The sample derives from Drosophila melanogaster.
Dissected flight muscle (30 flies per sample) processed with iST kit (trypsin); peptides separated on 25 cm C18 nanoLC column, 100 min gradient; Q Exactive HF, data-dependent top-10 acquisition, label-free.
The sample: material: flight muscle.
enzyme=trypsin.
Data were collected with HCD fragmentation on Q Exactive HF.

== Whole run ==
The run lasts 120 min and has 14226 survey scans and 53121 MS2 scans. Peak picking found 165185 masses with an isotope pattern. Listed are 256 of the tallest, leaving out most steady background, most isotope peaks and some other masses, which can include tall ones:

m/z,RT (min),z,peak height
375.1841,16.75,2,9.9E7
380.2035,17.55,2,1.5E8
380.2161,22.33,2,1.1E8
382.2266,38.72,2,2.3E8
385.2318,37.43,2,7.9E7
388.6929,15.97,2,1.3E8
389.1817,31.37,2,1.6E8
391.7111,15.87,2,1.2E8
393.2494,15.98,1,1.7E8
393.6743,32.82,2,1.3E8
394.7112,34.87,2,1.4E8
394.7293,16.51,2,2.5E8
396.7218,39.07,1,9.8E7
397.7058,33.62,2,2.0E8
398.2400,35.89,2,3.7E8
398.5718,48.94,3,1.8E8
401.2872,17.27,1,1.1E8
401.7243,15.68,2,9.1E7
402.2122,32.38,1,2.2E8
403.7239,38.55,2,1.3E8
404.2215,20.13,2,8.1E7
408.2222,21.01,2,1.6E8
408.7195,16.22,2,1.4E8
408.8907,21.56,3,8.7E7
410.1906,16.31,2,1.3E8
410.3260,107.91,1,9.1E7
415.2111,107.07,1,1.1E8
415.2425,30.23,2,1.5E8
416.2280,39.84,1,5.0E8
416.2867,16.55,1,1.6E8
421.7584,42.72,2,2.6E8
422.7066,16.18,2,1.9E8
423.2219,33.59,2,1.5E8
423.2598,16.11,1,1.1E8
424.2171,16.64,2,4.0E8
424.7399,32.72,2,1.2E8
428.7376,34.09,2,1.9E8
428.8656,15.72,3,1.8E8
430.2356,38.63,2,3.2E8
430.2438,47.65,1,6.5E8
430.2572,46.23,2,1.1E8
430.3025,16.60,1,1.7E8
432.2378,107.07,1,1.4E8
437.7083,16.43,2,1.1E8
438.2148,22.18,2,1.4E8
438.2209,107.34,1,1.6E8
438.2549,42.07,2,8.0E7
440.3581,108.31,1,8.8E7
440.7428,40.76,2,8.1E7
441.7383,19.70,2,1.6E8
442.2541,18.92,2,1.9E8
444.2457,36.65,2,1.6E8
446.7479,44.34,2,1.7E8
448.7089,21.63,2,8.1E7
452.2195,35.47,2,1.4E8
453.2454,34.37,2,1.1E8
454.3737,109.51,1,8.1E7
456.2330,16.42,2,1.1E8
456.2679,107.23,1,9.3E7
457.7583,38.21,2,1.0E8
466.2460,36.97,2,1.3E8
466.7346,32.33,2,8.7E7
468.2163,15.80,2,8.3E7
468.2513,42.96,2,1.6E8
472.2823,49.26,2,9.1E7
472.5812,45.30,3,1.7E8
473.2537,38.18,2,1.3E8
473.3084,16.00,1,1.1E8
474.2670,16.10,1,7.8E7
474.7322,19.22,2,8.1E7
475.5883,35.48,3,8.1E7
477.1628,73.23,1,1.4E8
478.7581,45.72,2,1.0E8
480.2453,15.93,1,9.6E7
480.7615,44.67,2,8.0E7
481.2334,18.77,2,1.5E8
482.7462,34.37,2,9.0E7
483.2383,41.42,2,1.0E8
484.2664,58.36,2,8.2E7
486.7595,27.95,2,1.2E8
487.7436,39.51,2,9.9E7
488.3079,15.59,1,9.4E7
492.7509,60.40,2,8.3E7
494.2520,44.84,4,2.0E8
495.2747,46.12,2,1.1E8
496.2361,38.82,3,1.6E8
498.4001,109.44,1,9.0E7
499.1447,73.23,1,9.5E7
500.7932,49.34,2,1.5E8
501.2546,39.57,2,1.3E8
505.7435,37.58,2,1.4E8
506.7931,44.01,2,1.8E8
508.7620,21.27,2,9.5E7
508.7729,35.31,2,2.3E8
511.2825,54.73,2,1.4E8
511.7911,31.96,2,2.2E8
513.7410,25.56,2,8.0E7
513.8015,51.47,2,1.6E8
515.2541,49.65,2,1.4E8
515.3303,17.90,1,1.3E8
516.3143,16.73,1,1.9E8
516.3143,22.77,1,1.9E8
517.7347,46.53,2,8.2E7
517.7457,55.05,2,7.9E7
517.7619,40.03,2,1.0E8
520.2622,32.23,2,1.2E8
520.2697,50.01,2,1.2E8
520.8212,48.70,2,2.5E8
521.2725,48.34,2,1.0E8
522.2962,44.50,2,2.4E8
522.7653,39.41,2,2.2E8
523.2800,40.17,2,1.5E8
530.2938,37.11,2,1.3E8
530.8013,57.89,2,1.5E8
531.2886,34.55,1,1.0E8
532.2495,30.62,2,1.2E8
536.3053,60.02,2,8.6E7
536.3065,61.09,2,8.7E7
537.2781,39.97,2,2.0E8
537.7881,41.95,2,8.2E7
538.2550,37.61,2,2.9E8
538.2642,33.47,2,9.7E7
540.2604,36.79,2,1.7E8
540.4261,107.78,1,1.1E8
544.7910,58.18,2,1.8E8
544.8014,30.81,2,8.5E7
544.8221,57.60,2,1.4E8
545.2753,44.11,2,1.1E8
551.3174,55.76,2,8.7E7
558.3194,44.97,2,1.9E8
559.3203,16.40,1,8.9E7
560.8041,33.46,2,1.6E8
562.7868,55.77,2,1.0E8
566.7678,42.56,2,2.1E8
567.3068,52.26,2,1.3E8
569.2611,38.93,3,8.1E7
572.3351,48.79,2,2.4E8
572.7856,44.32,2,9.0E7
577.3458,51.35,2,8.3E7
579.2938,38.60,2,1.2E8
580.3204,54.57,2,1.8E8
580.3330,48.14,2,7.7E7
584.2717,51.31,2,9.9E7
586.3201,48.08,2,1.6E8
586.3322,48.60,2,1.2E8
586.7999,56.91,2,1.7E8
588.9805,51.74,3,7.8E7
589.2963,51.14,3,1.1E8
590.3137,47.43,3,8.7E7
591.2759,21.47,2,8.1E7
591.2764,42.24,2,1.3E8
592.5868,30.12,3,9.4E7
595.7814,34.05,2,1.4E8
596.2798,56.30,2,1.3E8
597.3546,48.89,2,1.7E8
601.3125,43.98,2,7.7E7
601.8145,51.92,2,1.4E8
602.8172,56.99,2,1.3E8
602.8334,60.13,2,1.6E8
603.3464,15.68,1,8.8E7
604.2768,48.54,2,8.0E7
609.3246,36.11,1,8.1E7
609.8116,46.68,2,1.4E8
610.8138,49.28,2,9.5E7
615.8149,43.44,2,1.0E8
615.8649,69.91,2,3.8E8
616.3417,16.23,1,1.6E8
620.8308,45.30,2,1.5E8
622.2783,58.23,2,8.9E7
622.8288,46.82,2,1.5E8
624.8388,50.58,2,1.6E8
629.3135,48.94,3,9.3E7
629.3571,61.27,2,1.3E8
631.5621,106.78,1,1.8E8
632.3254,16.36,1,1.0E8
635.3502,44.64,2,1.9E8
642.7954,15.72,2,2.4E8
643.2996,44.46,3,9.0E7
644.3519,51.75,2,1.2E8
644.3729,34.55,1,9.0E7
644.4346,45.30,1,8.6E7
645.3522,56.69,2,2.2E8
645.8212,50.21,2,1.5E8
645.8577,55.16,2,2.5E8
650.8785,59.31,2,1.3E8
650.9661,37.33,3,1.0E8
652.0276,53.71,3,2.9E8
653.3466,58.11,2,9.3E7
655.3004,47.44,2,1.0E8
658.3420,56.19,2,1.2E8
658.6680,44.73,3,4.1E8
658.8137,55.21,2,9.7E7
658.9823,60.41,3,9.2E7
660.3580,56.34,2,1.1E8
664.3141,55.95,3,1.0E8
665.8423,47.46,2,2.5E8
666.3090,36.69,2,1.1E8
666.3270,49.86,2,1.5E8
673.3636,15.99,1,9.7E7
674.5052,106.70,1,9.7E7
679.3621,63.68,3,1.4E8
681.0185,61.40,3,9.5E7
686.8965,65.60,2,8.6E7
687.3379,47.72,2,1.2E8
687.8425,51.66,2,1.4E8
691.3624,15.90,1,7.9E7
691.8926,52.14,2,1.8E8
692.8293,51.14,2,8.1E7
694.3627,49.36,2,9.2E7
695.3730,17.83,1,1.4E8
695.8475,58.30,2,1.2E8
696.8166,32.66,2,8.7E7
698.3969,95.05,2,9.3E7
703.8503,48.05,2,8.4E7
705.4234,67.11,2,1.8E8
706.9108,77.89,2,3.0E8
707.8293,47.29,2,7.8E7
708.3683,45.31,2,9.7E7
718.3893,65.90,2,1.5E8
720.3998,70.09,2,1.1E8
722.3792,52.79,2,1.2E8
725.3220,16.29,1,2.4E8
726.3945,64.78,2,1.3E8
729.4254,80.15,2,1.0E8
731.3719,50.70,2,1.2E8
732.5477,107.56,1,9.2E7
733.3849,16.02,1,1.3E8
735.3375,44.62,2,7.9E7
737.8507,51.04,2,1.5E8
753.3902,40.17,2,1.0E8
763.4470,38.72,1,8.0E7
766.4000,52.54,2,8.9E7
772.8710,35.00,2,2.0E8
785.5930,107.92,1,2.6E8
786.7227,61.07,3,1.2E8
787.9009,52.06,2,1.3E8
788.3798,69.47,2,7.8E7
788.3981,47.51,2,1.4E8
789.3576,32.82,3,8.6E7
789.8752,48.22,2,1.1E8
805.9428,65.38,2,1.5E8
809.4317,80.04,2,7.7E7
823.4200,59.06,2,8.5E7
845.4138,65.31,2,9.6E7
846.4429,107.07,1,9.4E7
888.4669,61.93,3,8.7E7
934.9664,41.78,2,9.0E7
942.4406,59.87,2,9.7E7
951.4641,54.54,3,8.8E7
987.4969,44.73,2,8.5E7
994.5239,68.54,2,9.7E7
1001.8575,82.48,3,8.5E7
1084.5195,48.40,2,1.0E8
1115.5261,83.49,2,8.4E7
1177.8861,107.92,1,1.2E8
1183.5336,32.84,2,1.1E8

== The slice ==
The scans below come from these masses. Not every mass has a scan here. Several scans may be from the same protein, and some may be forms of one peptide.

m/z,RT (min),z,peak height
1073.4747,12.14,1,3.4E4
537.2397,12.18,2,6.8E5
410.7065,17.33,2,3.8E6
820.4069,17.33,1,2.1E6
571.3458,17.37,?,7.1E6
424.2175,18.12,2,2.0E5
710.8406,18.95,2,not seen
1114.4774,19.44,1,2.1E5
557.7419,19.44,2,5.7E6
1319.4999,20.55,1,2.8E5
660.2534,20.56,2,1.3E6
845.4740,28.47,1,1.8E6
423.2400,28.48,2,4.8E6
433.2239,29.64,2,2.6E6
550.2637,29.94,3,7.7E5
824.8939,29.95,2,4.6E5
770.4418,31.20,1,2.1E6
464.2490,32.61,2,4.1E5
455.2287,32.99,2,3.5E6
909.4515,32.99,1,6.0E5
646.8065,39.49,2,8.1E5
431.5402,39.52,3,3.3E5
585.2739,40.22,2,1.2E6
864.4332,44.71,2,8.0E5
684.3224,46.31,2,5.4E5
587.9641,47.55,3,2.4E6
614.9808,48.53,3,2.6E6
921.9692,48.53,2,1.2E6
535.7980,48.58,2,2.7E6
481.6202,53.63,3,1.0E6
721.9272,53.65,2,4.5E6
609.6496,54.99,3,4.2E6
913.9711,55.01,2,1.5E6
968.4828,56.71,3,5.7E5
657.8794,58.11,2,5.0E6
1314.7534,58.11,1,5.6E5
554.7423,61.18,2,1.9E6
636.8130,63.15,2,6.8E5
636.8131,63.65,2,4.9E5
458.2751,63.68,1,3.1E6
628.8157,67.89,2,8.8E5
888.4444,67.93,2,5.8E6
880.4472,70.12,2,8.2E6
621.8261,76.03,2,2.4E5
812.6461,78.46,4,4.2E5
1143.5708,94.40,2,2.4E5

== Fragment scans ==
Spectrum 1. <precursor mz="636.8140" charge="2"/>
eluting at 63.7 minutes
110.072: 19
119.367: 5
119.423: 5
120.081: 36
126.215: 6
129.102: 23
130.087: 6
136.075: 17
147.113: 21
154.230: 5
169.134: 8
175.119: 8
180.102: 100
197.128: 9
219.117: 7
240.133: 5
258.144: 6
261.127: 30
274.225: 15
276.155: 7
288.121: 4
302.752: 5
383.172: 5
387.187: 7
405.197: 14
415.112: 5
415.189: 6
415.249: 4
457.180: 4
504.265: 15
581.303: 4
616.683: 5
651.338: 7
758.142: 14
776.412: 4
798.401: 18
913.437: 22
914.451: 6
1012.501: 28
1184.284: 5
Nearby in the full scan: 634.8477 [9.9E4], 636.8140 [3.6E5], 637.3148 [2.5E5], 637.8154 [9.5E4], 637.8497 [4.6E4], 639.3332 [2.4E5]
Fragment matches: 147.113 [y1 +K]; 276.155 [y2 +E]; 405.197 [y3 +E]; 504.265 [y4 +V]; 651.338 [y5 +F]; 798.401 [y6 +F]; 913.437 [y7 +D]; 1012.501 [y8 +V]; 261.127 [b2 +LM(ox)]; 129.102 [y1-H2O]; 130.087 [y1-NH3]; 258.144 [y2-H2O]; 387.187 [y3-H2O]; 197.128 [b2-CH4SO]; 120.081 [immonium F]
Best candidate: LM(ox)VDFFVEEK [firm, 99%]
Source protein: Hydroxysteroid dehydrogenase-like protein 2 (Hsdl2, Q9VB10)

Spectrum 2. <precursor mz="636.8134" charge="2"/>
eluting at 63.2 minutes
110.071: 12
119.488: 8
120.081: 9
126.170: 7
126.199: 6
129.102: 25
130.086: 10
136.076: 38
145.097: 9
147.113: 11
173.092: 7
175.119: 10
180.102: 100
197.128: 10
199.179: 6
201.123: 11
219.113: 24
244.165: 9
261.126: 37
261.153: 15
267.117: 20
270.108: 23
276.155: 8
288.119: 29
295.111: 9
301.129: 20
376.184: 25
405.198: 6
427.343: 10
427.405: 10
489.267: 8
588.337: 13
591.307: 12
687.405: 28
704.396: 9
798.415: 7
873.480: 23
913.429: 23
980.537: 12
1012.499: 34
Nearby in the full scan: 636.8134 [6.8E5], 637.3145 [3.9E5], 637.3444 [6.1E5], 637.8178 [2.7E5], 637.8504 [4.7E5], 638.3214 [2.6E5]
Same precursor as scan 1. Recurring here: scan 1's b2, y1, y2, y3, y7 and y8.
Fragment matches: 147.113 [y1 +K]; 276.155 [y2 +E]; 405.198 [y3 +E]; 913.429 [y7]; 1012.499 [y8 +V]; 261.126 [b2 +LM(ox)]; 129.102 [y1-H2O]; 130.086 [y1-NH3]; 197.128 [b2-CH4SO]; 120.081 [immonium F]
Best candidate: LM(ox)VDFFVEEK [firm, 99%]
Source protein: Hydroxysteroid dehydrogenase-like protein 2 (Hsdl2, Q9VB10)
Likely co-fragmented peptide: ATDLWVVIDNK (2+), giving 173.092 [b2]; 261.153 [y2]; 288.119 [b3]; 376.184 [y3]; 489.267 [y4]; 588.337 [y5]; 687.405 [y6]; 873.480 [y7]

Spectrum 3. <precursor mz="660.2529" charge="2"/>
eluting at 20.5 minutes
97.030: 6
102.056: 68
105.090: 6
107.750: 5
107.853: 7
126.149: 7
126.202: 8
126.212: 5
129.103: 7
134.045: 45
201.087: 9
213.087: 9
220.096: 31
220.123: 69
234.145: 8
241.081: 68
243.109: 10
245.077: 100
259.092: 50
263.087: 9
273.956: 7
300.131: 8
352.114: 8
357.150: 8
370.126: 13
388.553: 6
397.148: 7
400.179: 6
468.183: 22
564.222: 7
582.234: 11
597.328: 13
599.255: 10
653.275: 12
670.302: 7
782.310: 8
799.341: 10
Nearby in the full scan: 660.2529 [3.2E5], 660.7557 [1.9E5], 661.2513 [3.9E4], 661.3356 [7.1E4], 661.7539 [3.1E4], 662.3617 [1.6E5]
Fragment matches: 134.045 [y1 +D]; 263.087 [y2 +E]; 243.109 [b2 +NQ]; 300.131 [b3 +G]; 357.150 [b4 +G]; 599.255 [b8]; 799.341 [b10 +AE]; 245.077 [y2-H2O]; 397.148 [b5-NH3]; 582.234 [b8-NH3]; 782.310 [b10-NH3]; 102.056 [immonium E]
Best candidate: NQGGGGGAAEEEED [firm, 99%]
Source protein: Small ribosomal subunit protein uS4 (RpS9, P55935)

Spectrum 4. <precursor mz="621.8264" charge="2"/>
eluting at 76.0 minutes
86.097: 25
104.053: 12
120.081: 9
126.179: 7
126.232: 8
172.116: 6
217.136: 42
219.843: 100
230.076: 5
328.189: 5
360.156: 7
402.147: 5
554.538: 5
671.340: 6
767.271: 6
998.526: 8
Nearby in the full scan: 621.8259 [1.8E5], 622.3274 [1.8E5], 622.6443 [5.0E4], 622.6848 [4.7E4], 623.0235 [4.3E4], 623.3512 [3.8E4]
Fragment matches: 671.340 [y5]; 998.526 [y8 +DVL]; 360.156 [b3 +MLD]; 217.136 [a2]; 328.189 [internal-LDV]; 86.097 [immonium L/I]; 104.053 [immonium M]; 120.081 [immonium F]
Best candidate: MLDVLYDVFK [good, 90%]
Source protein: FI03275p (CG32164-RA, B5RIL6)

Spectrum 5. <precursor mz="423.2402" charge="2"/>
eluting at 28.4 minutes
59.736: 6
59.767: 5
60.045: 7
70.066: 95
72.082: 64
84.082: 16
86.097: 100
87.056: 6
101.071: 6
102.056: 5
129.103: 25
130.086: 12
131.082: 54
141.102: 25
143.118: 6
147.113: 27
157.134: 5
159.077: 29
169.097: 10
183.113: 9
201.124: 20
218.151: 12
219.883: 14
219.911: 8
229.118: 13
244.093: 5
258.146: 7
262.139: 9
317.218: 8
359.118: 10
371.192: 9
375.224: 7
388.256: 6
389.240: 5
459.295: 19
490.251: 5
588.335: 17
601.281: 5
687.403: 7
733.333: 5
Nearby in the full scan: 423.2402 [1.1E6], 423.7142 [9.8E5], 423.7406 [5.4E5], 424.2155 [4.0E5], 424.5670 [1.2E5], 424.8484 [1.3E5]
Fragment matches: 147.113 [y1 +K]; 218.151 [y2 +A]; 317.218 [y3 +V]; 388.256 [y4 +A]; 459.295 [y5 +A]; 588.335 [y6 +E]; 687.403 [y7 +V]; 159.077 [b2 +SA]; 258.146 [b3 +V]; 129.103 [y1-H2O]; 130.086 [y1-NH3]; 201.124 [y2-NH3]; 60.045 [a1]; 131.082 [a2]; 229.118 [internal-VE]; 371.192 [internal-AVEA]; 72.082 [immonium V]; 84.082 [immonium K-NH3]; 102.056 [immonium E]
Best candidate: SAVEAAVAK [firm, 99%]
Source protein: Hydroxysteroid dehydrogenase-like protein 2 (Hsdl2, Q9VB10)

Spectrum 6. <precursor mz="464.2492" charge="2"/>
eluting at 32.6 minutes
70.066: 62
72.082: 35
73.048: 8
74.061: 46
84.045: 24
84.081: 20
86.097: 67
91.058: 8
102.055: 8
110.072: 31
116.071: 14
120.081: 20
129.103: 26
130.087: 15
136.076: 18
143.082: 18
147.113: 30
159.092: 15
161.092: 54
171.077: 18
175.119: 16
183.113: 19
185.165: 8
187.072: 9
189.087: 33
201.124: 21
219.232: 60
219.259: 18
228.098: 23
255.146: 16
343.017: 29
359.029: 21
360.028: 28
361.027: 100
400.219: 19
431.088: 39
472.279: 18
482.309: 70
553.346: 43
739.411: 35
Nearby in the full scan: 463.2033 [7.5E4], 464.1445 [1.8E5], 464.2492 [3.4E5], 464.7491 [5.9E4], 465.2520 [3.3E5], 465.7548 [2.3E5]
Fragment matches: 175.119 [y1 +R]; 482.309 [y4 +PLP]; 553.346 [y5 +A]; 739.411 [y7 +GE]; 189.087 [b2 +TS]; 255.146 [y2-NH3]; 171.077 [b2-H2O]; 228.098 [b3-H2O]; 74.061 [a1]; 161.092 [a2]; 187.072 [internal-GE]; 70.066 [immonium P]; 84.045 [immonium E-H2O]; 86.097 [immonium L/I]; 102.055 [immonium E]
Best candidate: TSGEAPLPR [firm, 99%]
Source protein: Host cell factor (Hcf, Q9V4C8)

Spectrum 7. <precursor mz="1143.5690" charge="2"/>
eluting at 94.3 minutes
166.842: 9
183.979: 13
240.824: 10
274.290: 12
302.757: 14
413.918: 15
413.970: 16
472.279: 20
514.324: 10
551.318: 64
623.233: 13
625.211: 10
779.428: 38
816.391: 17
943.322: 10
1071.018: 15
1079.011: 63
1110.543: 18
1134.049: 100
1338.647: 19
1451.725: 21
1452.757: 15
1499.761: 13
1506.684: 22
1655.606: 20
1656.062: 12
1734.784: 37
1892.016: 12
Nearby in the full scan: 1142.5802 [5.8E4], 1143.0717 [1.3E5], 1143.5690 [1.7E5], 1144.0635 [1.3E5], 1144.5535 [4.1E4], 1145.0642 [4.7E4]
Fragment matches: nothing assigned
Best candidate: no peptide assigned

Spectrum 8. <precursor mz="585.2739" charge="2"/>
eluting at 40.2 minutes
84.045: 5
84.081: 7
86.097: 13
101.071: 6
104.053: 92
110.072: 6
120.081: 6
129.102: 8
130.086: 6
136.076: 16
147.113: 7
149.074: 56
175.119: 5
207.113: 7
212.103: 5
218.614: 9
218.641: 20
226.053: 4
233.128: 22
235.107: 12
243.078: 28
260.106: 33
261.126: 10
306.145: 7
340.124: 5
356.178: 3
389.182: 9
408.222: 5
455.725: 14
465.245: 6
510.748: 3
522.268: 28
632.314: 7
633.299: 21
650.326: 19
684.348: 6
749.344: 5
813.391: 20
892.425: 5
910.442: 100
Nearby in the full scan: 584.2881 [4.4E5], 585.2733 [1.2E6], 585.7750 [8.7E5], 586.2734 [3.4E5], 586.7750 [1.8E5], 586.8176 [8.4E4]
Fragment matches: 147.113 [y1 +K]; 408.222 [y4 +GGF]; 465.245 [y5 +G]; 233.128 [y5++]; 522.268 [y6 +G]; 650.326 [y7 +Q]; 813.391 [y8 +Y]; 910.442 [y9 +P]; 455.725 [y9++]; 260.106 [b2 +MQ]; 129.102 [y1-H2O]; 130.086 [y1-NH3]; 633.299 [y7-NH3]; 243.078 [b2-NH3]; 261.126 [internal-PY]; 389.182 [internal-QPY]; 84.045 [immonium Q-NH3]; 84.081 [immonium K-NH3]; 101.071 [immonium Q]; 104.053 [immonium M]; 120.081 [immonium F]; 136.076 [immonium Y]
Best candidate: MQPYQGGGGFK [firm, 99%]
Source protein: Heterogeneous nuclear ribonucleoprotein A1 (Hrb98DE, P07909)

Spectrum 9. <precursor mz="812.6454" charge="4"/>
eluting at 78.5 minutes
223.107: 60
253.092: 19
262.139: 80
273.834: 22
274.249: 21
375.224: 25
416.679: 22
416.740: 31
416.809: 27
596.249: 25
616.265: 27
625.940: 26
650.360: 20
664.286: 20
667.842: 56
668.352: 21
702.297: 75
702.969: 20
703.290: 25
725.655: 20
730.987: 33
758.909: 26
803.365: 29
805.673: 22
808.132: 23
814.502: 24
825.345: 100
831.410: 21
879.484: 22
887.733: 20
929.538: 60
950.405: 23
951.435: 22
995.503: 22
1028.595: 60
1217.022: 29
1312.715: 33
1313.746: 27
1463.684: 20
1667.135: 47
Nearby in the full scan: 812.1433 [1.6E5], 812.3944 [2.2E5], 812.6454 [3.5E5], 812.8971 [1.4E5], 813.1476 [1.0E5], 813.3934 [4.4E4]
Fragment matches: 262.139 [y2 +DK]; 375.224 [y3 +I]; 814.502 [y7]; 929.538 [y8 +D]; 1028.595 [y9 +V]; 825.345 [b13++]; 596.249 [b14+++ +H]; 664.286 [b16+++ +FG]; 702.297 [b17+++ +N]
Best candidate: DDHDEQSIRDYFQHFGNIVDINIVIDK as its M+2 isotope [tentative, 60%]; alternatively DDHDEQSIRDYFQHFGN(deam)IVDINIVIDK as its M+1 isotope [speculative, 30%]
The 1 Da shift has two readings: isotope or deamidation.
Source protein: Heterogeneous nuclear ribonucleoprotein A1 (Hrb98DE, P07909)

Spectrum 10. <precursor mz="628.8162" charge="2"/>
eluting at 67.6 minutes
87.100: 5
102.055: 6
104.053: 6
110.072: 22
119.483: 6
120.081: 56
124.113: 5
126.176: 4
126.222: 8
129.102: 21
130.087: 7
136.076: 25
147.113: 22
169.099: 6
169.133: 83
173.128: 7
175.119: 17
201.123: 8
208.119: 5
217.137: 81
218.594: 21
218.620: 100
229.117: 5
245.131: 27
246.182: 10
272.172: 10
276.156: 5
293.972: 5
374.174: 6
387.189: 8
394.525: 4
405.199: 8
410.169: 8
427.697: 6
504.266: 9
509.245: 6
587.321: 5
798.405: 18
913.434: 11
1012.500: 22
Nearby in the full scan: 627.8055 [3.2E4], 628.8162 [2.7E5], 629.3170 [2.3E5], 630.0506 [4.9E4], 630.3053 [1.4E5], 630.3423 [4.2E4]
Against scan 2, this peptide measures about 15.99 Da lighter. Shared peaks include that scan's y1, y2, y3, y7 and y8. Shifted by that mass: that scan's b2 to 245.131.
Fragment matches: 147.113 [y1 +K]; 276.156 [y2 +E]; 405.199 [y3 +E]; 504.266 [y4 +V]; 798.405 [y6 +FF]; 913.434 [y7 +D]; 1012.500 [y8 +V]; 245.131 [b2 +LM]; 129.102 [y1-H2O]; 130.087 [y1-NH3]; 387.189 [y3-H2O]; 217.137 [a2]; 201.123 [internal-VE-CO]; 229.117 [internal-VE]; 410.169 [internal-DFF]; 102.055 [immonium E]; 104.053 [immonium M]; 120.081 [immonium F]
Best candidate: LMVDFFVEEK [firm, 99%]
Source protein: Hydroxysteroid dehydrogenase-like protein 2 (Hsdl2, Q9VB10)

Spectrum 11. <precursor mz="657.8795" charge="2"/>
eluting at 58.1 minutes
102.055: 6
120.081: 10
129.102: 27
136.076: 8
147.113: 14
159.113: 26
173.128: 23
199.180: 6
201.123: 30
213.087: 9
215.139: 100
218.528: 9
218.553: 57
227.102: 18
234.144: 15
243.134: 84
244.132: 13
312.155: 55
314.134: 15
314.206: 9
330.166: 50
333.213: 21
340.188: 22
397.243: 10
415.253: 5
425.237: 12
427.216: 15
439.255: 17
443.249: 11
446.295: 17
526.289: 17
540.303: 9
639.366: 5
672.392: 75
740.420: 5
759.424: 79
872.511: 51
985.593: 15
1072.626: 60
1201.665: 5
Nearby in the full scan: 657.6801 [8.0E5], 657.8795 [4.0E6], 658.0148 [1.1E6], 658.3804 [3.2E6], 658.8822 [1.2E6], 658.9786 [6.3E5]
Fragment matches: 147.113 [y1 +K]; 234.144 [y2 +S]; 333.213 [y3 +V]; 446.295 [y4 +I]; 672.392 [y6 +PE]; 759.424 [y7 +S]; 872.511 [y8 +L]; 985.593 [y9 +L]; 1072.626 [y10 +S]; 1201.665 [y11 +E]; 243.134 [b2 +IE]; 330.166 [b3 +S]; 443.249 [b4 +L]; 740.420 [b7 +LSP]; 129.102 [y1-H2O]; 312.155 [b3-H2O]; 425.237 [b4-H2O]; 215.139 [a2]; 415.253 [a4]; 173.128 [internal-SL-CO]; 201.123 [internal-SL]; 227.102 [internal-PE]; 314.134 [internal-SPE]; 314.206 [internal-SLL]; 340.188 [internal-PEI]; 427.216 [internal-LSPE]; 439.255 [internal-PEIV]; 526.289 [internal-PEIVS]; 102.055 [immonium E]
Best candidate: IESLLSPEIVSK [firm, 99%]
Source protein: Hydroxysteroid dehydrogenase-like protein 2 (Hsdl2, Q9VB10)

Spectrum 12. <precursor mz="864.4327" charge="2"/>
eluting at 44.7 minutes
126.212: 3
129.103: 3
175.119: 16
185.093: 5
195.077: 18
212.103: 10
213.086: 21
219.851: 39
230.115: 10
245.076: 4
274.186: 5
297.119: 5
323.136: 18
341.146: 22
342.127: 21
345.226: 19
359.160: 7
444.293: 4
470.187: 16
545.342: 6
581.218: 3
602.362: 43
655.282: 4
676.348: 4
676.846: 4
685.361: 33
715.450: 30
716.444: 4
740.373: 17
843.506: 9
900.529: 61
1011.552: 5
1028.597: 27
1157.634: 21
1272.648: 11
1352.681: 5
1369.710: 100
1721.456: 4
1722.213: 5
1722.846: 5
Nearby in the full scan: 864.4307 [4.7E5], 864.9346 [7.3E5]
Fragment matches: 175.119 [y1 +R]; 274.186 [y2 +V]; 345.226 [y3 +A]; 444.293 [y4 +V]; 545.342 [y5 +T]; 602.362 [y6 +G]; 715.450 [y7 +L]; 843.506 [y8 +Q]; 900.529 [y9 +G]; 1028.597 [y10 +Q]; 1157.634 [y11 +E]; 1272.648 [y12 +D]; 1369.710 [y13 +P]; 685.361 [y13++]; 359.160 [b3 +ETQ]; 1011.552 [y10-NH3]; 1352.681 [y13-NH3]; 676.348 [y13-H2O++]; 676.846 [y13-NH3++]; 740.373 [y14-H2O++]; 213.086 [b2-H2O]; 341.146 [b3-H2O]; 342.127 [b3-NH3]; 212.103 [internal-TQ-H2O]; 230.115 [internal-TQ]; 245.076 [internal-DE]; 470.187 [internal-QPDE]
Best candidate: ETQPDEQGQLGTVAVR [firm, 99%]
Source protein: GH09281p (gNacalpha, Q9VPV7)

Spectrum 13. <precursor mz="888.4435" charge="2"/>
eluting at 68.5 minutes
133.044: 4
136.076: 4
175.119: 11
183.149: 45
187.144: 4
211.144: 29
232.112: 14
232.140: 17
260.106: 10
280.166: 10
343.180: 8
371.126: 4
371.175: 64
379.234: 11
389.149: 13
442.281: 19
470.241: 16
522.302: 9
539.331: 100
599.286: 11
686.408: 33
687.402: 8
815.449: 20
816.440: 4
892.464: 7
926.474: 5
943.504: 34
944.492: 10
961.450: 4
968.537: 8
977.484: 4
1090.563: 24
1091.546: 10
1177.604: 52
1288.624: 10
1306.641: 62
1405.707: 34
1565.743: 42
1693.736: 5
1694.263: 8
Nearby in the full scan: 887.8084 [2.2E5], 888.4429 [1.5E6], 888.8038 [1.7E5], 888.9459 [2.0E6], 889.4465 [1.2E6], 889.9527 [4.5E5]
Fragment matches: nothing assigned
Best candidate: not identified

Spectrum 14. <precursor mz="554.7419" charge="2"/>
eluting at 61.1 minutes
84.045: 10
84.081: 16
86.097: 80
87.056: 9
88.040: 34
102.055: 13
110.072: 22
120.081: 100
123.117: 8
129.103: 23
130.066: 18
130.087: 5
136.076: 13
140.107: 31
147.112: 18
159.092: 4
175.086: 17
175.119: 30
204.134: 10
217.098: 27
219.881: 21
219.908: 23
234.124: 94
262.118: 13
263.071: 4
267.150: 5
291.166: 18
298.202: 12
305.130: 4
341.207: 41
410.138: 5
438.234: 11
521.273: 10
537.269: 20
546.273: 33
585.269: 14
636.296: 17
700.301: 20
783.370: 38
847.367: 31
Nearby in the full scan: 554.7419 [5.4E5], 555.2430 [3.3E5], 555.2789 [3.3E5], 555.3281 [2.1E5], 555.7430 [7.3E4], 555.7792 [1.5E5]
Fragment matches: 147.112 [y1 +K]; 204.134 [y2 +G]; 291.166 [y3 +S]; 438.234 [y4 +F]; 585.269 [y5 +M(ox)]; 700.301 [y6 +D]; 847.367 [y7 +F]; 262.118 [b2 +NF]; 129.103 [y1-H2O]; 130.087 [y1-NH3]; 521.273 [y5-CH4SO]; 636.296 [y6-CH4SO]; 783.370 [y7-CH4SO]; 87.056 [a1]; 234.124 [a2]; 410.138 [internal-FDM(ox)]; 84.081 [immonium K-NH3]; 88.040 [immonium D]; 120.081 [immonium F]
Best candidate: NFFDM(ox)FSGK [firm, 99%]
Source protein: Hydroxysteroid dehydrogenase-like protein 2 (Hsdl2, Q9VB10)

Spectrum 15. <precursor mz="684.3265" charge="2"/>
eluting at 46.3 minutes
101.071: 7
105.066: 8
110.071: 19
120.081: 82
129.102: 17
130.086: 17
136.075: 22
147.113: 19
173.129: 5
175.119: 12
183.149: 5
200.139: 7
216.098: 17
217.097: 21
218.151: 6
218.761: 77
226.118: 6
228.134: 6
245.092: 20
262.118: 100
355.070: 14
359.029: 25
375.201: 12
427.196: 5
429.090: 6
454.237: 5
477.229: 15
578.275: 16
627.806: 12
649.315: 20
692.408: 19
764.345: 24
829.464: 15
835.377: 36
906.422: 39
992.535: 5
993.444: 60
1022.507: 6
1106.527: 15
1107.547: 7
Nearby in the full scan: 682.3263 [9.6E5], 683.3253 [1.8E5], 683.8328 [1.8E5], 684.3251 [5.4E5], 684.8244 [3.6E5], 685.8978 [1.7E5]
Fragment matches: 147.113 [y1 +K]; 218.151 [y2 +A]; 477.229 [y5 +GSD]; 578.275 [y6 +T]; 649.315 [y7 +A]; 764.345 [y8 +D]; 835.377 [y9 +A]; 906.422 [y10 +A]; 993.444 [y11 +S]; 1106.527 [y12 +L]; 262.118 [b2 +FN]; 375.201 [b3 +L]; 129.102 [y1-H2O]; 130.086 [y1-NH3]; 200.139 [y2-H2O]; 245.092 [b2-NH3]; 228.134 [internal-NL]; 120.081 [immonium F]
Best candidate: FNLSAADATGSDAK [firm, 99%]
Source protein: Rab32, isoform B (Rab32, A1Z7S3)

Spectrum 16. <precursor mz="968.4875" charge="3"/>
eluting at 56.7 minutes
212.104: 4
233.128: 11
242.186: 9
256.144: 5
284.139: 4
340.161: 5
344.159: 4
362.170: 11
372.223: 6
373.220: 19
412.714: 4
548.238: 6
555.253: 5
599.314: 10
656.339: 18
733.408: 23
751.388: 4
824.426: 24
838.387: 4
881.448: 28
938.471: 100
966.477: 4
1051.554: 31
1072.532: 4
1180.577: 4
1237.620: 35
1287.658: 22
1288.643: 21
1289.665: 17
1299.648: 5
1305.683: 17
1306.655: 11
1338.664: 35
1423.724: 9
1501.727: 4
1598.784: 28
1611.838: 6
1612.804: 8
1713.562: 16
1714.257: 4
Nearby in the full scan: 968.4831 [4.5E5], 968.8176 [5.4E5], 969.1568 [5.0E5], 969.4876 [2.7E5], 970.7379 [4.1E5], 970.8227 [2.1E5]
Fragment matches: 373.220 [y3 +PTR]; 599.314 [y5 +PE]; 656.339 [y6 +G]; 824.426 [y8 +PA]; 412.714 [y8++]; 881.448 [y9 +G]; 938.471 [y10 +G]; 1051.554 [y11 +I]; 1237.620 [y13 +GE]; 1338.664 [y14 +T]; 1501.727 [y15 +Y]; 1598.784 [y16 +P]; 733.408 [b6-H2O]; 1287.658 [b11-H2O]; 1288.643 [b11-NH3]; 212.104 [internal-PN]; 242.186 [internal-LK]; 256.144 [internal-PW-CO]; 284.139 [internal-PW]; 340.161 [internal-PNQ]; 344.159 [internal-NQT]; 362.170 [internal-PYT]; 548.238 [internal-PYTGE]; 555.253 [internal-PNQTN]
Best candidate: EPLKPWPNQTNPYTGEIGGPAGPEPTR [good, 90%]
Source protein: Succinate dehydrogenase assembly factor 4, mitochondrial (Sirup, Q9VLU6)

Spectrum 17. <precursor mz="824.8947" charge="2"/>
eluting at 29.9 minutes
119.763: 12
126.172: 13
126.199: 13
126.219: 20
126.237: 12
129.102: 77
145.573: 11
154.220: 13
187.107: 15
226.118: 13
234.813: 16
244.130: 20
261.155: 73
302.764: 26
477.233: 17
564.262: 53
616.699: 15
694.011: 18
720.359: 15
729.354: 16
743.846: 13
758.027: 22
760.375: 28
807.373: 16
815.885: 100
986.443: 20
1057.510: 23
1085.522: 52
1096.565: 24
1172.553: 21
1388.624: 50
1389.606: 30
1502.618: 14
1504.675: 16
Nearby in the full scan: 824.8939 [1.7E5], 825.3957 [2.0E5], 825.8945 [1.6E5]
Fragment matches: 261.155 [y2 +NK]; 477.233 [y4 +SE]; 564.262 [y5 +S]; 720.359 [y7 +GV]; 760.375 [y14++]; 729.354 [b6]; 986.443 [b9 +EAG]; 1085.522 [b10 +V]; 1172.553 [b11 +S]; 1388.624 [b13 +SE]; 129.102 [y1-H2O]; 244.130 [y2-NH3]; 815.885 [precursor-H2O++]; 187.107 [internal-VS]
Best candidate: ERETVNEAGVSSENK [firm, 99%]
Source protein: MIP02843p (CG8776-RE, C0PTW4)

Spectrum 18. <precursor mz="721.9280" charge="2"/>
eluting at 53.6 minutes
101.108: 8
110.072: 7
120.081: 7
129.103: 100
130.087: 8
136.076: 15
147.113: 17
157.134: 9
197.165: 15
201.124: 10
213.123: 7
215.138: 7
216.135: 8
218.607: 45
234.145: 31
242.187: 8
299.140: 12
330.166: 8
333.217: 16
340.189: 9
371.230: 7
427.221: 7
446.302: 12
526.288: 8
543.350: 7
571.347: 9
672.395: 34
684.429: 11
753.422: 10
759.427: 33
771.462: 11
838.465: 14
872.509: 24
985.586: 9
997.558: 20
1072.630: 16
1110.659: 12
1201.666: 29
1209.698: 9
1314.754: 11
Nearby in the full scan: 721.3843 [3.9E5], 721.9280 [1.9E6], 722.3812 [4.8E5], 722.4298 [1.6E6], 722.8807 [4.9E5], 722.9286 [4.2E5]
Against scan 11, the neutral mass is about 128.10 Da heavier. Recurring here: that scan's y3, y4, y6, y7, y8, y9, y10 and y11. Shifted by that mass: that scan's b2 to 371.230 (b3 here), b4 to 571.347 (b5 here).
Fragment matches: 147.113 [y1 +K]; 234.145 [y2 +S]; 333.217 [y3 +V]; 446.302 [y4 +I]; 672.395 [y6 +PE]; 759.427 [y7 +S]; 872.509 [y8 +L]; 985.586 [y9 +L]; 1072.630 [y10 +S]; 1201.666 [y11 +E]; 1314.754 [y12 +I]; 242.187 [b2 +KI]; 371.230 [b3 +E]; 571.347 [b5 +SL]; 684.429 [b6 +L]; 771.462 [b7 +S]; 997.558 [b9 +PE]; 129.103 [y1-H2O]; 130.087 [y1-NH3]; 216.135 [y2-H2O]; 101.108 [a1]; 543.350 [a5]; 201.124 [internal-SL]; 330.166 [internal-IES]; 340.189 [internal-PEI]; 427.221 [internal-LSPE]; 526.288 [internal-PEIVS]
Best candidate: KIESLLSPEIVSK [firm, 99%]
Source protein: Hydroxysteroid dehydrogenase-like protein 2 (Hsdl2, Q9VB10)

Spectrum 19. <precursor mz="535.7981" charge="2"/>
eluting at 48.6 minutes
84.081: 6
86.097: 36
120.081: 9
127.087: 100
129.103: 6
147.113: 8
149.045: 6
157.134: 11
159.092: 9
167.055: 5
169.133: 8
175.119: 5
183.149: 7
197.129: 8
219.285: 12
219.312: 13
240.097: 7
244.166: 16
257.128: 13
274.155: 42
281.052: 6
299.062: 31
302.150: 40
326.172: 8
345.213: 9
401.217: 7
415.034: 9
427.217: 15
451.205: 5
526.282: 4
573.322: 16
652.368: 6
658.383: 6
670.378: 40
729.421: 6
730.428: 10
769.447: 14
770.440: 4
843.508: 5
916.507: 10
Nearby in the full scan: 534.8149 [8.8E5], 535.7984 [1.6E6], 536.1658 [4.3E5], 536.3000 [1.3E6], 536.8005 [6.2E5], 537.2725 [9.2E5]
Fragment matches: nothing assigned
Best candidate: no confident match

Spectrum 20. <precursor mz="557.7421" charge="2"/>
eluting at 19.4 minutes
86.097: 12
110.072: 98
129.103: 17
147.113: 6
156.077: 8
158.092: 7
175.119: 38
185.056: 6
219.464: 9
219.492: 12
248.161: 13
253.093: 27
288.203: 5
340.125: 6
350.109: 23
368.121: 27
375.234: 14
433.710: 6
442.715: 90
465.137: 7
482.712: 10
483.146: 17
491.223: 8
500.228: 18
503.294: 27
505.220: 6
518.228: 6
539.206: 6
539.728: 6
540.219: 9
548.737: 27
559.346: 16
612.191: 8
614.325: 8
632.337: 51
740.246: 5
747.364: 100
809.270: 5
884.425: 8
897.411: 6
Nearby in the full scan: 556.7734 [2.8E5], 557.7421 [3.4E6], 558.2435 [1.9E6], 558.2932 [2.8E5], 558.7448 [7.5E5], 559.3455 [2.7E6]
Fragment matches: 175.119 [y1 +R]; 288.203 [y2 +I]; 375.234 [y3 +S]; 503.294 [y4 +Q]; 632.337 [y5 +E]; 747.364 [y6 +D]; 884.425 [y7 +H]; 442.715 [y7++]; 500.228 [y8++ +D]; 368.121 [b3 +DDH]; 483.146 [b4 +D]; 612.191 [b5 +E]; 740.246 [b6 +Q]; 158.092 [y1-NH3]; 614.325 [y5-H2O]; 433.710 [y7-H2O++]; 491.223 [y8-H2O++]; 350.109 [b3-H2O]; 465.137 [b4-H2O]; 809.270 [b7-H2O]; 340.125 [a3]; 548.737 [precursor-H2O++]; 253.093 [internal-DH]; 86.097 [immonium L/I]; 110.072 [immonium H]
Best candidate: DDHDEQSIR [firm, 99%]
Source protein: Heterogeneous nuclear ribonucleoprotein A1 (Hrb98DE, P07909)

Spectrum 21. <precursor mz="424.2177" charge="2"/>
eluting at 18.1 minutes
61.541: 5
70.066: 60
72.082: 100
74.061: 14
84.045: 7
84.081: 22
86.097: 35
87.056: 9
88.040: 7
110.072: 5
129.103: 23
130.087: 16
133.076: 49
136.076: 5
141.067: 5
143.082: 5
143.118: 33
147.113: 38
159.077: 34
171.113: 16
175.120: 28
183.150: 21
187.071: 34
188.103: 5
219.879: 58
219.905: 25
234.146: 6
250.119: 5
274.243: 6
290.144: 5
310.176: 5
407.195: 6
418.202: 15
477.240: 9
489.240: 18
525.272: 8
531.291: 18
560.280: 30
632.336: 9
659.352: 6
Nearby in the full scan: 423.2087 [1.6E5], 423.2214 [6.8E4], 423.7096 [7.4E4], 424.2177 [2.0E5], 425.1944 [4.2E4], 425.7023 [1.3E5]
Fragment matches: 175.120 [y1 +R]; 290.144 [y2 +D]; 418.202 [y3 +Q]; 531.291 [y4 +I]; 632.336 [y5 +T]; 87.056 [a1]; 188.103 [a2]; 74.061 [immonium T]; 84.045 [immonium Q-NH3]; 86.097 [immonium L/I]; 88.040 [immonium D]
Best candidate: NTTIQDR [firm, 99%]
Source protein: Probable cytochrome P450 6t1 (Cyp6t1, Q9VRI9)

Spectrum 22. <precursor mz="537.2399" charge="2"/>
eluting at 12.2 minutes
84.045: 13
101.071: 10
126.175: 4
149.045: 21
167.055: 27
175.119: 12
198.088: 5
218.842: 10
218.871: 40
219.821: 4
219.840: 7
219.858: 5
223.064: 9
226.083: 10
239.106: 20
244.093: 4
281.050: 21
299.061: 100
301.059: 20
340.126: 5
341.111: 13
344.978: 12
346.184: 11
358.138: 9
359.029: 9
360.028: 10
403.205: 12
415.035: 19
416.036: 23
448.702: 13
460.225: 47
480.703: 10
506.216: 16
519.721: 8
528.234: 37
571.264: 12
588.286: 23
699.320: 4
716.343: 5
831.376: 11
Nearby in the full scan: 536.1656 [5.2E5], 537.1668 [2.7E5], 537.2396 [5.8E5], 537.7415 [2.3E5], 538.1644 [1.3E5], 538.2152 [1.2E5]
Fragment matches: 175.119 [y1 +R]; 346.184 [y4 +GGG]; 403.205 [y5 +G]; 460.225 [y6 +G]; 588.286 [y7 +Q]; 716.343 [y8 +Q]; 831.376 [y9 +D]; 358.138 [b3 +QND]; 571.264 [y7-NH3]; 699.320 [y8-NH3]; 226.083 [b2-NH3]; 340.126 [b3-H2O]; 341.111 [b3-NH3]; 101.071 [a1]; 528.234 [precursor-H2O++]; 84.045 [immonium Q-NH3]
Best candidate: QNDQQGGGGGR [firm, 99%]
Source protein: Heterogeneous nuclear ribonucleoprotein A1 (Hrb98DE, P07909)

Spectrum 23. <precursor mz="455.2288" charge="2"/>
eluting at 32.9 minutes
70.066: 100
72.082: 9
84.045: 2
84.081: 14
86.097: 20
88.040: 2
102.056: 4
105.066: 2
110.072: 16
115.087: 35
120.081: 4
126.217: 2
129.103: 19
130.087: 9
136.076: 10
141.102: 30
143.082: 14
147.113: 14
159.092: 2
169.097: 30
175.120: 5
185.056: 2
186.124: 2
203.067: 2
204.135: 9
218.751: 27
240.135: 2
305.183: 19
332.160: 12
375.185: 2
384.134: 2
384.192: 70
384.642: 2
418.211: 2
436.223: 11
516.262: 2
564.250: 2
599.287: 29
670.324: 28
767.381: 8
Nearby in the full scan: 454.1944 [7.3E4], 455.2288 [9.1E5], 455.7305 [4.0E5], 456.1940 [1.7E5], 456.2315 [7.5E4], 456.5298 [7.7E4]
Fragment matches: 147.113 [y1 +K]; 204.135 [y2 +G]; 305.183 [y3 +T]; 436.223 [y4 +M]; 599.287 [y5 +Y]; 670.324 [y6 +A]; 767.381 [y7 +P]; 384.192 [y7++]; 143.082 [b2 +AA]; 240.135 [b3 +P]; 129.103 [y1-H2O]; 130.087 [y1-NH3]; 186.124 [y2-H2O]; 418.211 [y4-H2O]; 375.185 [y7-H2O++]; 115.087 [a2]; 141.102 [internal-AP-CO]; 169.097 [internal-AP]; 332.160 [internal-PAY]; 564.250 [internal-PAYMT]; 70.066 [immonium P]; 84.081 [immonium K-NH3]; 136.076 [immonium Y]
Best candidate: AAPAYMTGK [firm, 99%]
Source protein: Hydroxysteroid dehydrogenase-like protein 2 (Hsdl2, Q9VB10)

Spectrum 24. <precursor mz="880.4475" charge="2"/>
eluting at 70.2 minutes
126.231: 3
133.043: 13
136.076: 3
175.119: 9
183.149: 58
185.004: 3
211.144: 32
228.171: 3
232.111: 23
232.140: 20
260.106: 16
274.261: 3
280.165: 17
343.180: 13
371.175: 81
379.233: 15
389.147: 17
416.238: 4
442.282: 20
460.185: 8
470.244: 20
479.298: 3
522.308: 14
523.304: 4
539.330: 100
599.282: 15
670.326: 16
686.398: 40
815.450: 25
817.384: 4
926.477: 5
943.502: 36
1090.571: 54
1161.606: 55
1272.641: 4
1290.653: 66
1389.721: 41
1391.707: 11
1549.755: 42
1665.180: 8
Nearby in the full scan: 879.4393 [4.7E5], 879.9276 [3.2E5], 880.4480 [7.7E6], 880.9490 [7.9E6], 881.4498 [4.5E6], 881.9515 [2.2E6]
Fragment matches: nothing assigned
Best candidate: no reliable match

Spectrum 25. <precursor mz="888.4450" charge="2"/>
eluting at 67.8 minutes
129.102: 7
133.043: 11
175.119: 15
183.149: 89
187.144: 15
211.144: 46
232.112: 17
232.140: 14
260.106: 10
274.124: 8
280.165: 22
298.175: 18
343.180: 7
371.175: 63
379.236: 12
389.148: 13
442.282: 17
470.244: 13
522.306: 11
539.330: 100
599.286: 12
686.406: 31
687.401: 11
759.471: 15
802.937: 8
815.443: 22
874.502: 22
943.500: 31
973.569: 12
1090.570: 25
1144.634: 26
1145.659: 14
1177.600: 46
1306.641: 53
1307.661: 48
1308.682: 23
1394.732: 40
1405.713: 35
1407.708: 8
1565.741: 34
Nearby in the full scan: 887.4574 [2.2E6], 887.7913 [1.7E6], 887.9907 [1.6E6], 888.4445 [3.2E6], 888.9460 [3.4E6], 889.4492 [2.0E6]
Fragment matches: nothing assigned
Best candidate: no peptide assigned

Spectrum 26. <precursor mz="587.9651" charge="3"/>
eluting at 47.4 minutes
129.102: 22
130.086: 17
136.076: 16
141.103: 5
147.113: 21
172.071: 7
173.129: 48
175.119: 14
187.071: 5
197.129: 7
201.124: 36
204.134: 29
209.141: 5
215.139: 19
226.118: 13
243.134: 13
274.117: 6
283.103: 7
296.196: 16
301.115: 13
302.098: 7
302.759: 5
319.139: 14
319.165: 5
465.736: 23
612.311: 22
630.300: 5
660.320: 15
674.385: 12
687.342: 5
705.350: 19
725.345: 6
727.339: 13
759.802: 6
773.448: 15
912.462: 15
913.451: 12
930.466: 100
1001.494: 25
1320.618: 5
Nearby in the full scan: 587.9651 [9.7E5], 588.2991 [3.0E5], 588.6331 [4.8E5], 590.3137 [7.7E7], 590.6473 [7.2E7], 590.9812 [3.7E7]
Fragment matches: nothing assigned
Best candidate: no confident match

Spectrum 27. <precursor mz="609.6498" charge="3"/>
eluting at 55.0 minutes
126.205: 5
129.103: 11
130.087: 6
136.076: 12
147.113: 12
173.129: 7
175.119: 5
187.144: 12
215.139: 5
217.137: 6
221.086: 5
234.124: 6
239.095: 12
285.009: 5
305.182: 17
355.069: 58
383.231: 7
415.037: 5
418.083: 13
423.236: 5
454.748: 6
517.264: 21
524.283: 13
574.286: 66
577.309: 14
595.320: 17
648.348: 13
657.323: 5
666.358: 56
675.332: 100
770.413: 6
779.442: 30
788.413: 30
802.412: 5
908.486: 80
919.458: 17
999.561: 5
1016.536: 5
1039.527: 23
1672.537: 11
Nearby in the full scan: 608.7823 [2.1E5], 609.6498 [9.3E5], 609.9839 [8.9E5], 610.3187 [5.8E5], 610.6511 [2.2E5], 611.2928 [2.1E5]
Fragment matches: 147.113 [y1 +K]; 305.182 [y3 +SA]; 517.264 [y5 +PD]; 574.286 [y6 +G]; 675.332 [y7 +T]; 788.413 [y8 +L]; 919.458 [y9 +M]; 423.236 [b4]; 524.283 [b5 +T]; 595.320 [b6 +A]; 666.358 [b7 +A]; 779.442 [b8 +I]; 908.486 [b9 +E]; 454.748 [b9++]; 1039.527 [b10 +M]; 129.103 [y1-H2O]; 130.087 [y1-NH3]; 657.323 [y7-H2O]; 770.413 [y8-H2O]; 577.309 [b6-H2O]; 648.348 [b7-H2O]; 187.144 [internal-LT-CO]; 215.139 [internal-LT]
Best candidate: TAIHTAAIEMLTGPDSAK [firm, 99%]
Source protein: Hydroxysteroid dehydrogenase-like protein 2 (Hsdl2, Q9VB10)

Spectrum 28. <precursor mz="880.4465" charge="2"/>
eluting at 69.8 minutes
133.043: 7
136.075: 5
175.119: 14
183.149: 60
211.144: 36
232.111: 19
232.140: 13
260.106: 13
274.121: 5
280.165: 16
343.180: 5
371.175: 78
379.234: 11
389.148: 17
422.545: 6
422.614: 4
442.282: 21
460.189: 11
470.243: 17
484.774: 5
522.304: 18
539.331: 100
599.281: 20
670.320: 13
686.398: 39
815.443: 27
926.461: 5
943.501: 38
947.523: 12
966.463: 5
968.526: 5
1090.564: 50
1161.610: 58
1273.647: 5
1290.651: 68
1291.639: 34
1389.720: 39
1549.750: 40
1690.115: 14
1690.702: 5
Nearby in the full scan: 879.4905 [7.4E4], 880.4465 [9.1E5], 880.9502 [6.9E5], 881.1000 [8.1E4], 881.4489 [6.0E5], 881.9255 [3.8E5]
Fragment matches: nothing assigned
Best candidate: unknown

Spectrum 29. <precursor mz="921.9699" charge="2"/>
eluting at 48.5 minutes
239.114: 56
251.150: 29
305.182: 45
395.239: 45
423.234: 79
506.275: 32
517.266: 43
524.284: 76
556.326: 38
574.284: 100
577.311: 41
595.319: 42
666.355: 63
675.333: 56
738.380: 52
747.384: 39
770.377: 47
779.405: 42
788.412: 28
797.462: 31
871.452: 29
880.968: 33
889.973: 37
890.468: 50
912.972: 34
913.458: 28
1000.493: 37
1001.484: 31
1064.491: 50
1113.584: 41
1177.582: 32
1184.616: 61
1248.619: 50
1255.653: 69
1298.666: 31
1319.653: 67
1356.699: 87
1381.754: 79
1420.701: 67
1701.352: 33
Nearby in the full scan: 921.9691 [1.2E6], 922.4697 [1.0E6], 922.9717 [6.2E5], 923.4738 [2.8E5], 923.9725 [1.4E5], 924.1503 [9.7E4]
Compared with scan 27, the neutral mass is about 16.00 Da heavier. Shared peaks include that scan's b5, b6, b7, y3, y5, y6, y7 and y8.
Fragment matches: 305.182 [y3 +SAK]; 517.266 [y5 +PD]; 574.284 [y6 +G]; 675.333 [y7 +T]; 788.412 [y8 +L]; 1064.491 [y10 +EM(ox)]; 1177.582 [y11 +I]; 1248.619 [y12 +A]; 1319.653 [y13 +A]; 1420.701 [y14 +T]; 871.452 [y17++ +AIH]; 423.234 [b4]; 524.284 [b5 +T]; 595.319 [b6 +A]; 666.355 [b7 +A]; 1000.493 [y10-CH4SO]; 1113.584 [y11-CH4SO]; 1184.616 [y12-CH4SO]; 1255.653 [y13-CH4SO]; 1356.699 [y14-CH4SO]; 770.377 [y15-H2O++]; 506.275 [b5-H2O]; 577.311 [b6-H2O]; 890.468 [b9-H2O]; 395.239 [a4]; 889.973 [precursor-CH4SO++]; 912.972 [precursor-H2O++]; 913.458 [precursor-NH3++]; 239.114 [internal-HT]; 251.150 [internal-IH]
Best candidate: TAIHTAAIEM(ox)LTGPDSAK [firm, 99%]
Source protein: Hydroxysteroid dehydrogenase-like protein 2 (Hsdl2, Q9VB10)

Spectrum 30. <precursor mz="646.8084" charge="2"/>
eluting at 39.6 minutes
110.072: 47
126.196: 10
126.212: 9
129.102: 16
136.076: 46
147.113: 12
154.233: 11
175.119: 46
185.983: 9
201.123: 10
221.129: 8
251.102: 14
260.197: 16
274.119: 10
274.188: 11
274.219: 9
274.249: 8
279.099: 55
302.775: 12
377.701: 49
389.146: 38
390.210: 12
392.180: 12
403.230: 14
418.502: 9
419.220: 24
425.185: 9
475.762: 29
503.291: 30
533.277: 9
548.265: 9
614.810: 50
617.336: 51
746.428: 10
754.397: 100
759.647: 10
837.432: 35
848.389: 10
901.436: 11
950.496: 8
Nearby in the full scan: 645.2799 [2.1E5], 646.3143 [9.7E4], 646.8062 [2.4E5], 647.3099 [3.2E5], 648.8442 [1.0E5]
Fragment matches: 175.119 [y1 +R]; 390.210 [y3 +NT]; 503.291 [y4 +I]; 617.336 [y5 +N]; 754.397 [y6 +H]; 377.701 [y6++]; 901.436 [y7 +M(ox)]; 279.099 [b2 +YD]; 392.180 [b3 +L]; 837.432 [y7-CH4SO]; 251.102 [a2]; 614.810 [precursor-CH4SO++]; 110.072 [immonium H]; 136.076 [immonium Y]
Best candidate: YDLM(ox)HNINTR [firm, 99%]
Source protein: Hydroxysteroid dehydrogenase-like protein 2 (Hsdl2, Q9VB10)

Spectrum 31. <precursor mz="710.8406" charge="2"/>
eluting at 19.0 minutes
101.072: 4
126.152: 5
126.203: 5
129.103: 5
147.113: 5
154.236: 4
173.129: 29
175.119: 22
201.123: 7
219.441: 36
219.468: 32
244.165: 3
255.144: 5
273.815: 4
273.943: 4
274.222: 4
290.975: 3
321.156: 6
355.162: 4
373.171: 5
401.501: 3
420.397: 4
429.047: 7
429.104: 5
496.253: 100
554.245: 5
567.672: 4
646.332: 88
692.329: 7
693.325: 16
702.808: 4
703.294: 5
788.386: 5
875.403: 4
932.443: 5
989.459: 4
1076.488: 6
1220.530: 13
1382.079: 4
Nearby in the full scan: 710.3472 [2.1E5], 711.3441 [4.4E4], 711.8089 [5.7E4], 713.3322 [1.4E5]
Fragment matches: 147.113 [y1 +K]; 788.386 [y9]; 932.443 [y11 +GS]; 989.459 [y12 +G]; 1076.488 [y13 +S]; 1220.530 [y15 +GS]; 201.123 [b2 +TV]; 129.103 [y1-H2O]; 173.129 [a2]; 101.072 [immonium Q]
Best candidate: TVGSSGGSGGGGGQEVK [good, 90%]
Source protein: Transcription initiation factor TFIID subunit 9 (Taf9, Q27272)

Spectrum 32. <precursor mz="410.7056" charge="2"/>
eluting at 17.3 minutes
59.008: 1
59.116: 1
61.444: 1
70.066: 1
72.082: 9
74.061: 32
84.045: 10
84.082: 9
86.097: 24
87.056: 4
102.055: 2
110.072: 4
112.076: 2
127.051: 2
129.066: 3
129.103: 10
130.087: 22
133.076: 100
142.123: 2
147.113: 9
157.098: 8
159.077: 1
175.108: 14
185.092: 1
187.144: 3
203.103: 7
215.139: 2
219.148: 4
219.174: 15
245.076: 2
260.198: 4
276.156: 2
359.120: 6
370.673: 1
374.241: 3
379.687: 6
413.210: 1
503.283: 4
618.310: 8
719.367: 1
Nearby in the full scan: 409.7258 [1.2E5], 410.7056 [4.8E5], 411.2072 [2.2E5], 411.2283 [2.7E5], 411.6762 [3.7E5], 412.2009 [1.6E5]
Fragment matches: 147.113 [y1 +K]; 260.198 [y2 +L]; 374.241 [y3 +N]; 503.283 [y4 +E]; 618.310 [y5 +D]; 203.103 [b2 +TT]; 129.103 [y1-H2O]; 130.087 [y1-NH3]; 185.092 [b2-H2O]; 74.061 [a1]; 175.108 [a2]; 359.120 [internal-DEN]; 84.045 [immonium E-H2O]; 84.082 [immonium K-NH3]; 86.097 [immonium L/I]; 87.056 [immonium N]; 102.055 [immonium E]
Best candidate: TTDENLK [firm, 99%]
Source protein: Heterogeneous nuclear ribonucleoprotein A1 (Hrb98DE, P07909)

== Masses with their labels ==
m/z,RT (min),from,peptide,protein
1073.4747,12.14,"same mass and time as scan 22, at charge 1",QNDQQGGGGGR,Hrb98DE
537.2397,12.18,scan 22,QNDQQGGGGGR,Hrb98DE
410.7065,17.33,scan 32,TTDENLK,Hrb98DE
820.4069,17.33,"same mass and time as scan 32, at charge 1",TTDENLK,Hrb98DE
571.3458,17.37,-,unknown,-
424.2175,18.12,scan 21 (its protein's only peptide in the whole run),NTTIQDR,Cyp6t1 (rests on one peptide)
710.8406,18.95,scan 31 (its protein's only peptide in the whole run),TVGSSGGSGGGGGQEVK,Taf9 (rests on one peptide)
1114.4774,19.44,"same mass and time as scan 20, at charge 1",DDHDEQSIR,Hrb98DE
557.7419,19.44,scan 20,DDHDEQSIR,Hrb98DE
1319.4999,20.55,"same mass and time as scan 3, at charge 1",NQGGGGGAAEEEED,RpS9
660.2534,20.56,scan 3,NQGGGGGAAEEEED,RpS9
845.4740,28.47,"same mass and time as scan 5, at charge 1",SAVEAAVAK,Hsdl2
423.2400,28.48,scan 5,SAVEAAVAK,Hsdl2
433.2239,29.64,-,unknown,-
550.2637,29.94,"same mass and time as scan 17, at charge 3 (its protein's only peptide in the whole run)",ERETVNEAGVSSENK,MIP02843p (C0PTW4) (rests on one peptide)
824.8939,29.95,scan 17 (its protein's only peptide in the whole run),ERETVNEAGVSSENK,MIP02843p (C0PTW4) (rests on one peptide)
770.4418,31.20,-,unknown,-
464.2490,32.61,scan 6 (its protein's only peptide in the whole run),TSGEAPLPR,Hcf (rests on one peptide)
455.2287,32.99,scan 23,AAPAYMTGK,Hsdl2
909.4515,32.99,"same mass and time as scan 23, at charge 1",AAPAYMTGK,Hsdl2
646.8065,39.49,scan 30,YDLM(ox)HNINTR,Hsdl2
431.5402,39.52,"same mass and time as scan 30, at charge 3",YDLM(ox)HNINTR,Hsdl2
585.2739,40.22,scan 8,MQPYQGGGGFK,Hrb98DE
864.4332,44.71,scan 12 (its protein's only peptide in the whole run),ETQPDEQGQLGTVAVR,gNacalpha (rests on one peptide)
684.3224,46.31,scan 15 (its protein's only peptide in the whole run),FNLSAADATGSDAK,Rab32 (rests on one peptide)
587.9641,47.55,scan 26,unknown,-
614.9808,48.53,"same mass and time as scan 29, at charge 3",TAIHTAAIEM(ox)LTGPDSAK,Hsdl2
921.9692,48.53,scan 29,TAIHTAAIEM(ox)LTGPDSAK,Hsdl2
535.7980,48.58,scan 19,unknown,-
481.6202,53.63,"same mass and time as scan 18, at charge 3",KIESLLSPEIVSK,Hsdl2
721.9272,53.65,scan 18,KIESLLSPEIVSK,Hsdl2
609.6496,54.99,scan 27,TAIHTAAIEMLTGPDSAK,Hsdl2
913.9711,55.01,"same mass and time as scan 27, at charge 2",TAIHTAAIEMLTGPDSAK,Hsdl2
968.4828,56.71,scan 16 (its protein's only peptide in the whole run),EPLKPWPNQTNPYTGEIGGPAGPEPTR,Sirup (rests on one peptide)
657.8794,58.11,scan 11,IESLLSPEIVSK,Hsdl2
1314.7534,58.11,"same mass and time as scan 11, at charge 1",IESLLSPEIVSK,Hsdl2
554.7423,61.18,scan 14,NFFDM(ox)FSGK,Hsdl2
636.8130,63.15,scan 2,LM(ox)VDFFVEEK,Hsdl2
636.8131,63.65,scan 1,LM(ox)VDFFVEEK,Hsdl2
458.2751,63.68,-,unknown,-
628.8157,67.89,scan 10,LMVDFFVEEK,Hsdl2
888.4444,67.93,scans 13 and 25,unknown,-
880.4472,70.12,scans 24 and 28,unknown,-
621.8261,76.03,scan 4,MLDVLYDVFK,FI03275p (B5RIL6)
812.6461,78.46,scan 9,DDHDEQSIRDYFQHFGNIVDINIVIDK as its M+2 isotope (uncertain),Hrb98DE
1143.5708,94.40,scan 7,unknown,-

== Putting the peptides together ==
- Scans 1, 2, 5, 10, 11, 14, 18, 23, 27, 29 and 30: 8 peptides of Hydroxysteroid dehydrogenase-like protein 2 (Hsdl2, Q9VB10). These scans cover residues 82-90, 117-126, 199-216, 271-280, 310-322, 369-377 and 380-388 of its 412 residues.
- Scans 8, 9, 20, 22 and 32: 5 peptides of Heterogeneous nuclear ribonucleoprotein A1 (Hrb98DE, P07909). These scans cover residues 42-48, 131-157, 201-211 and 330-340 of its 365 residues.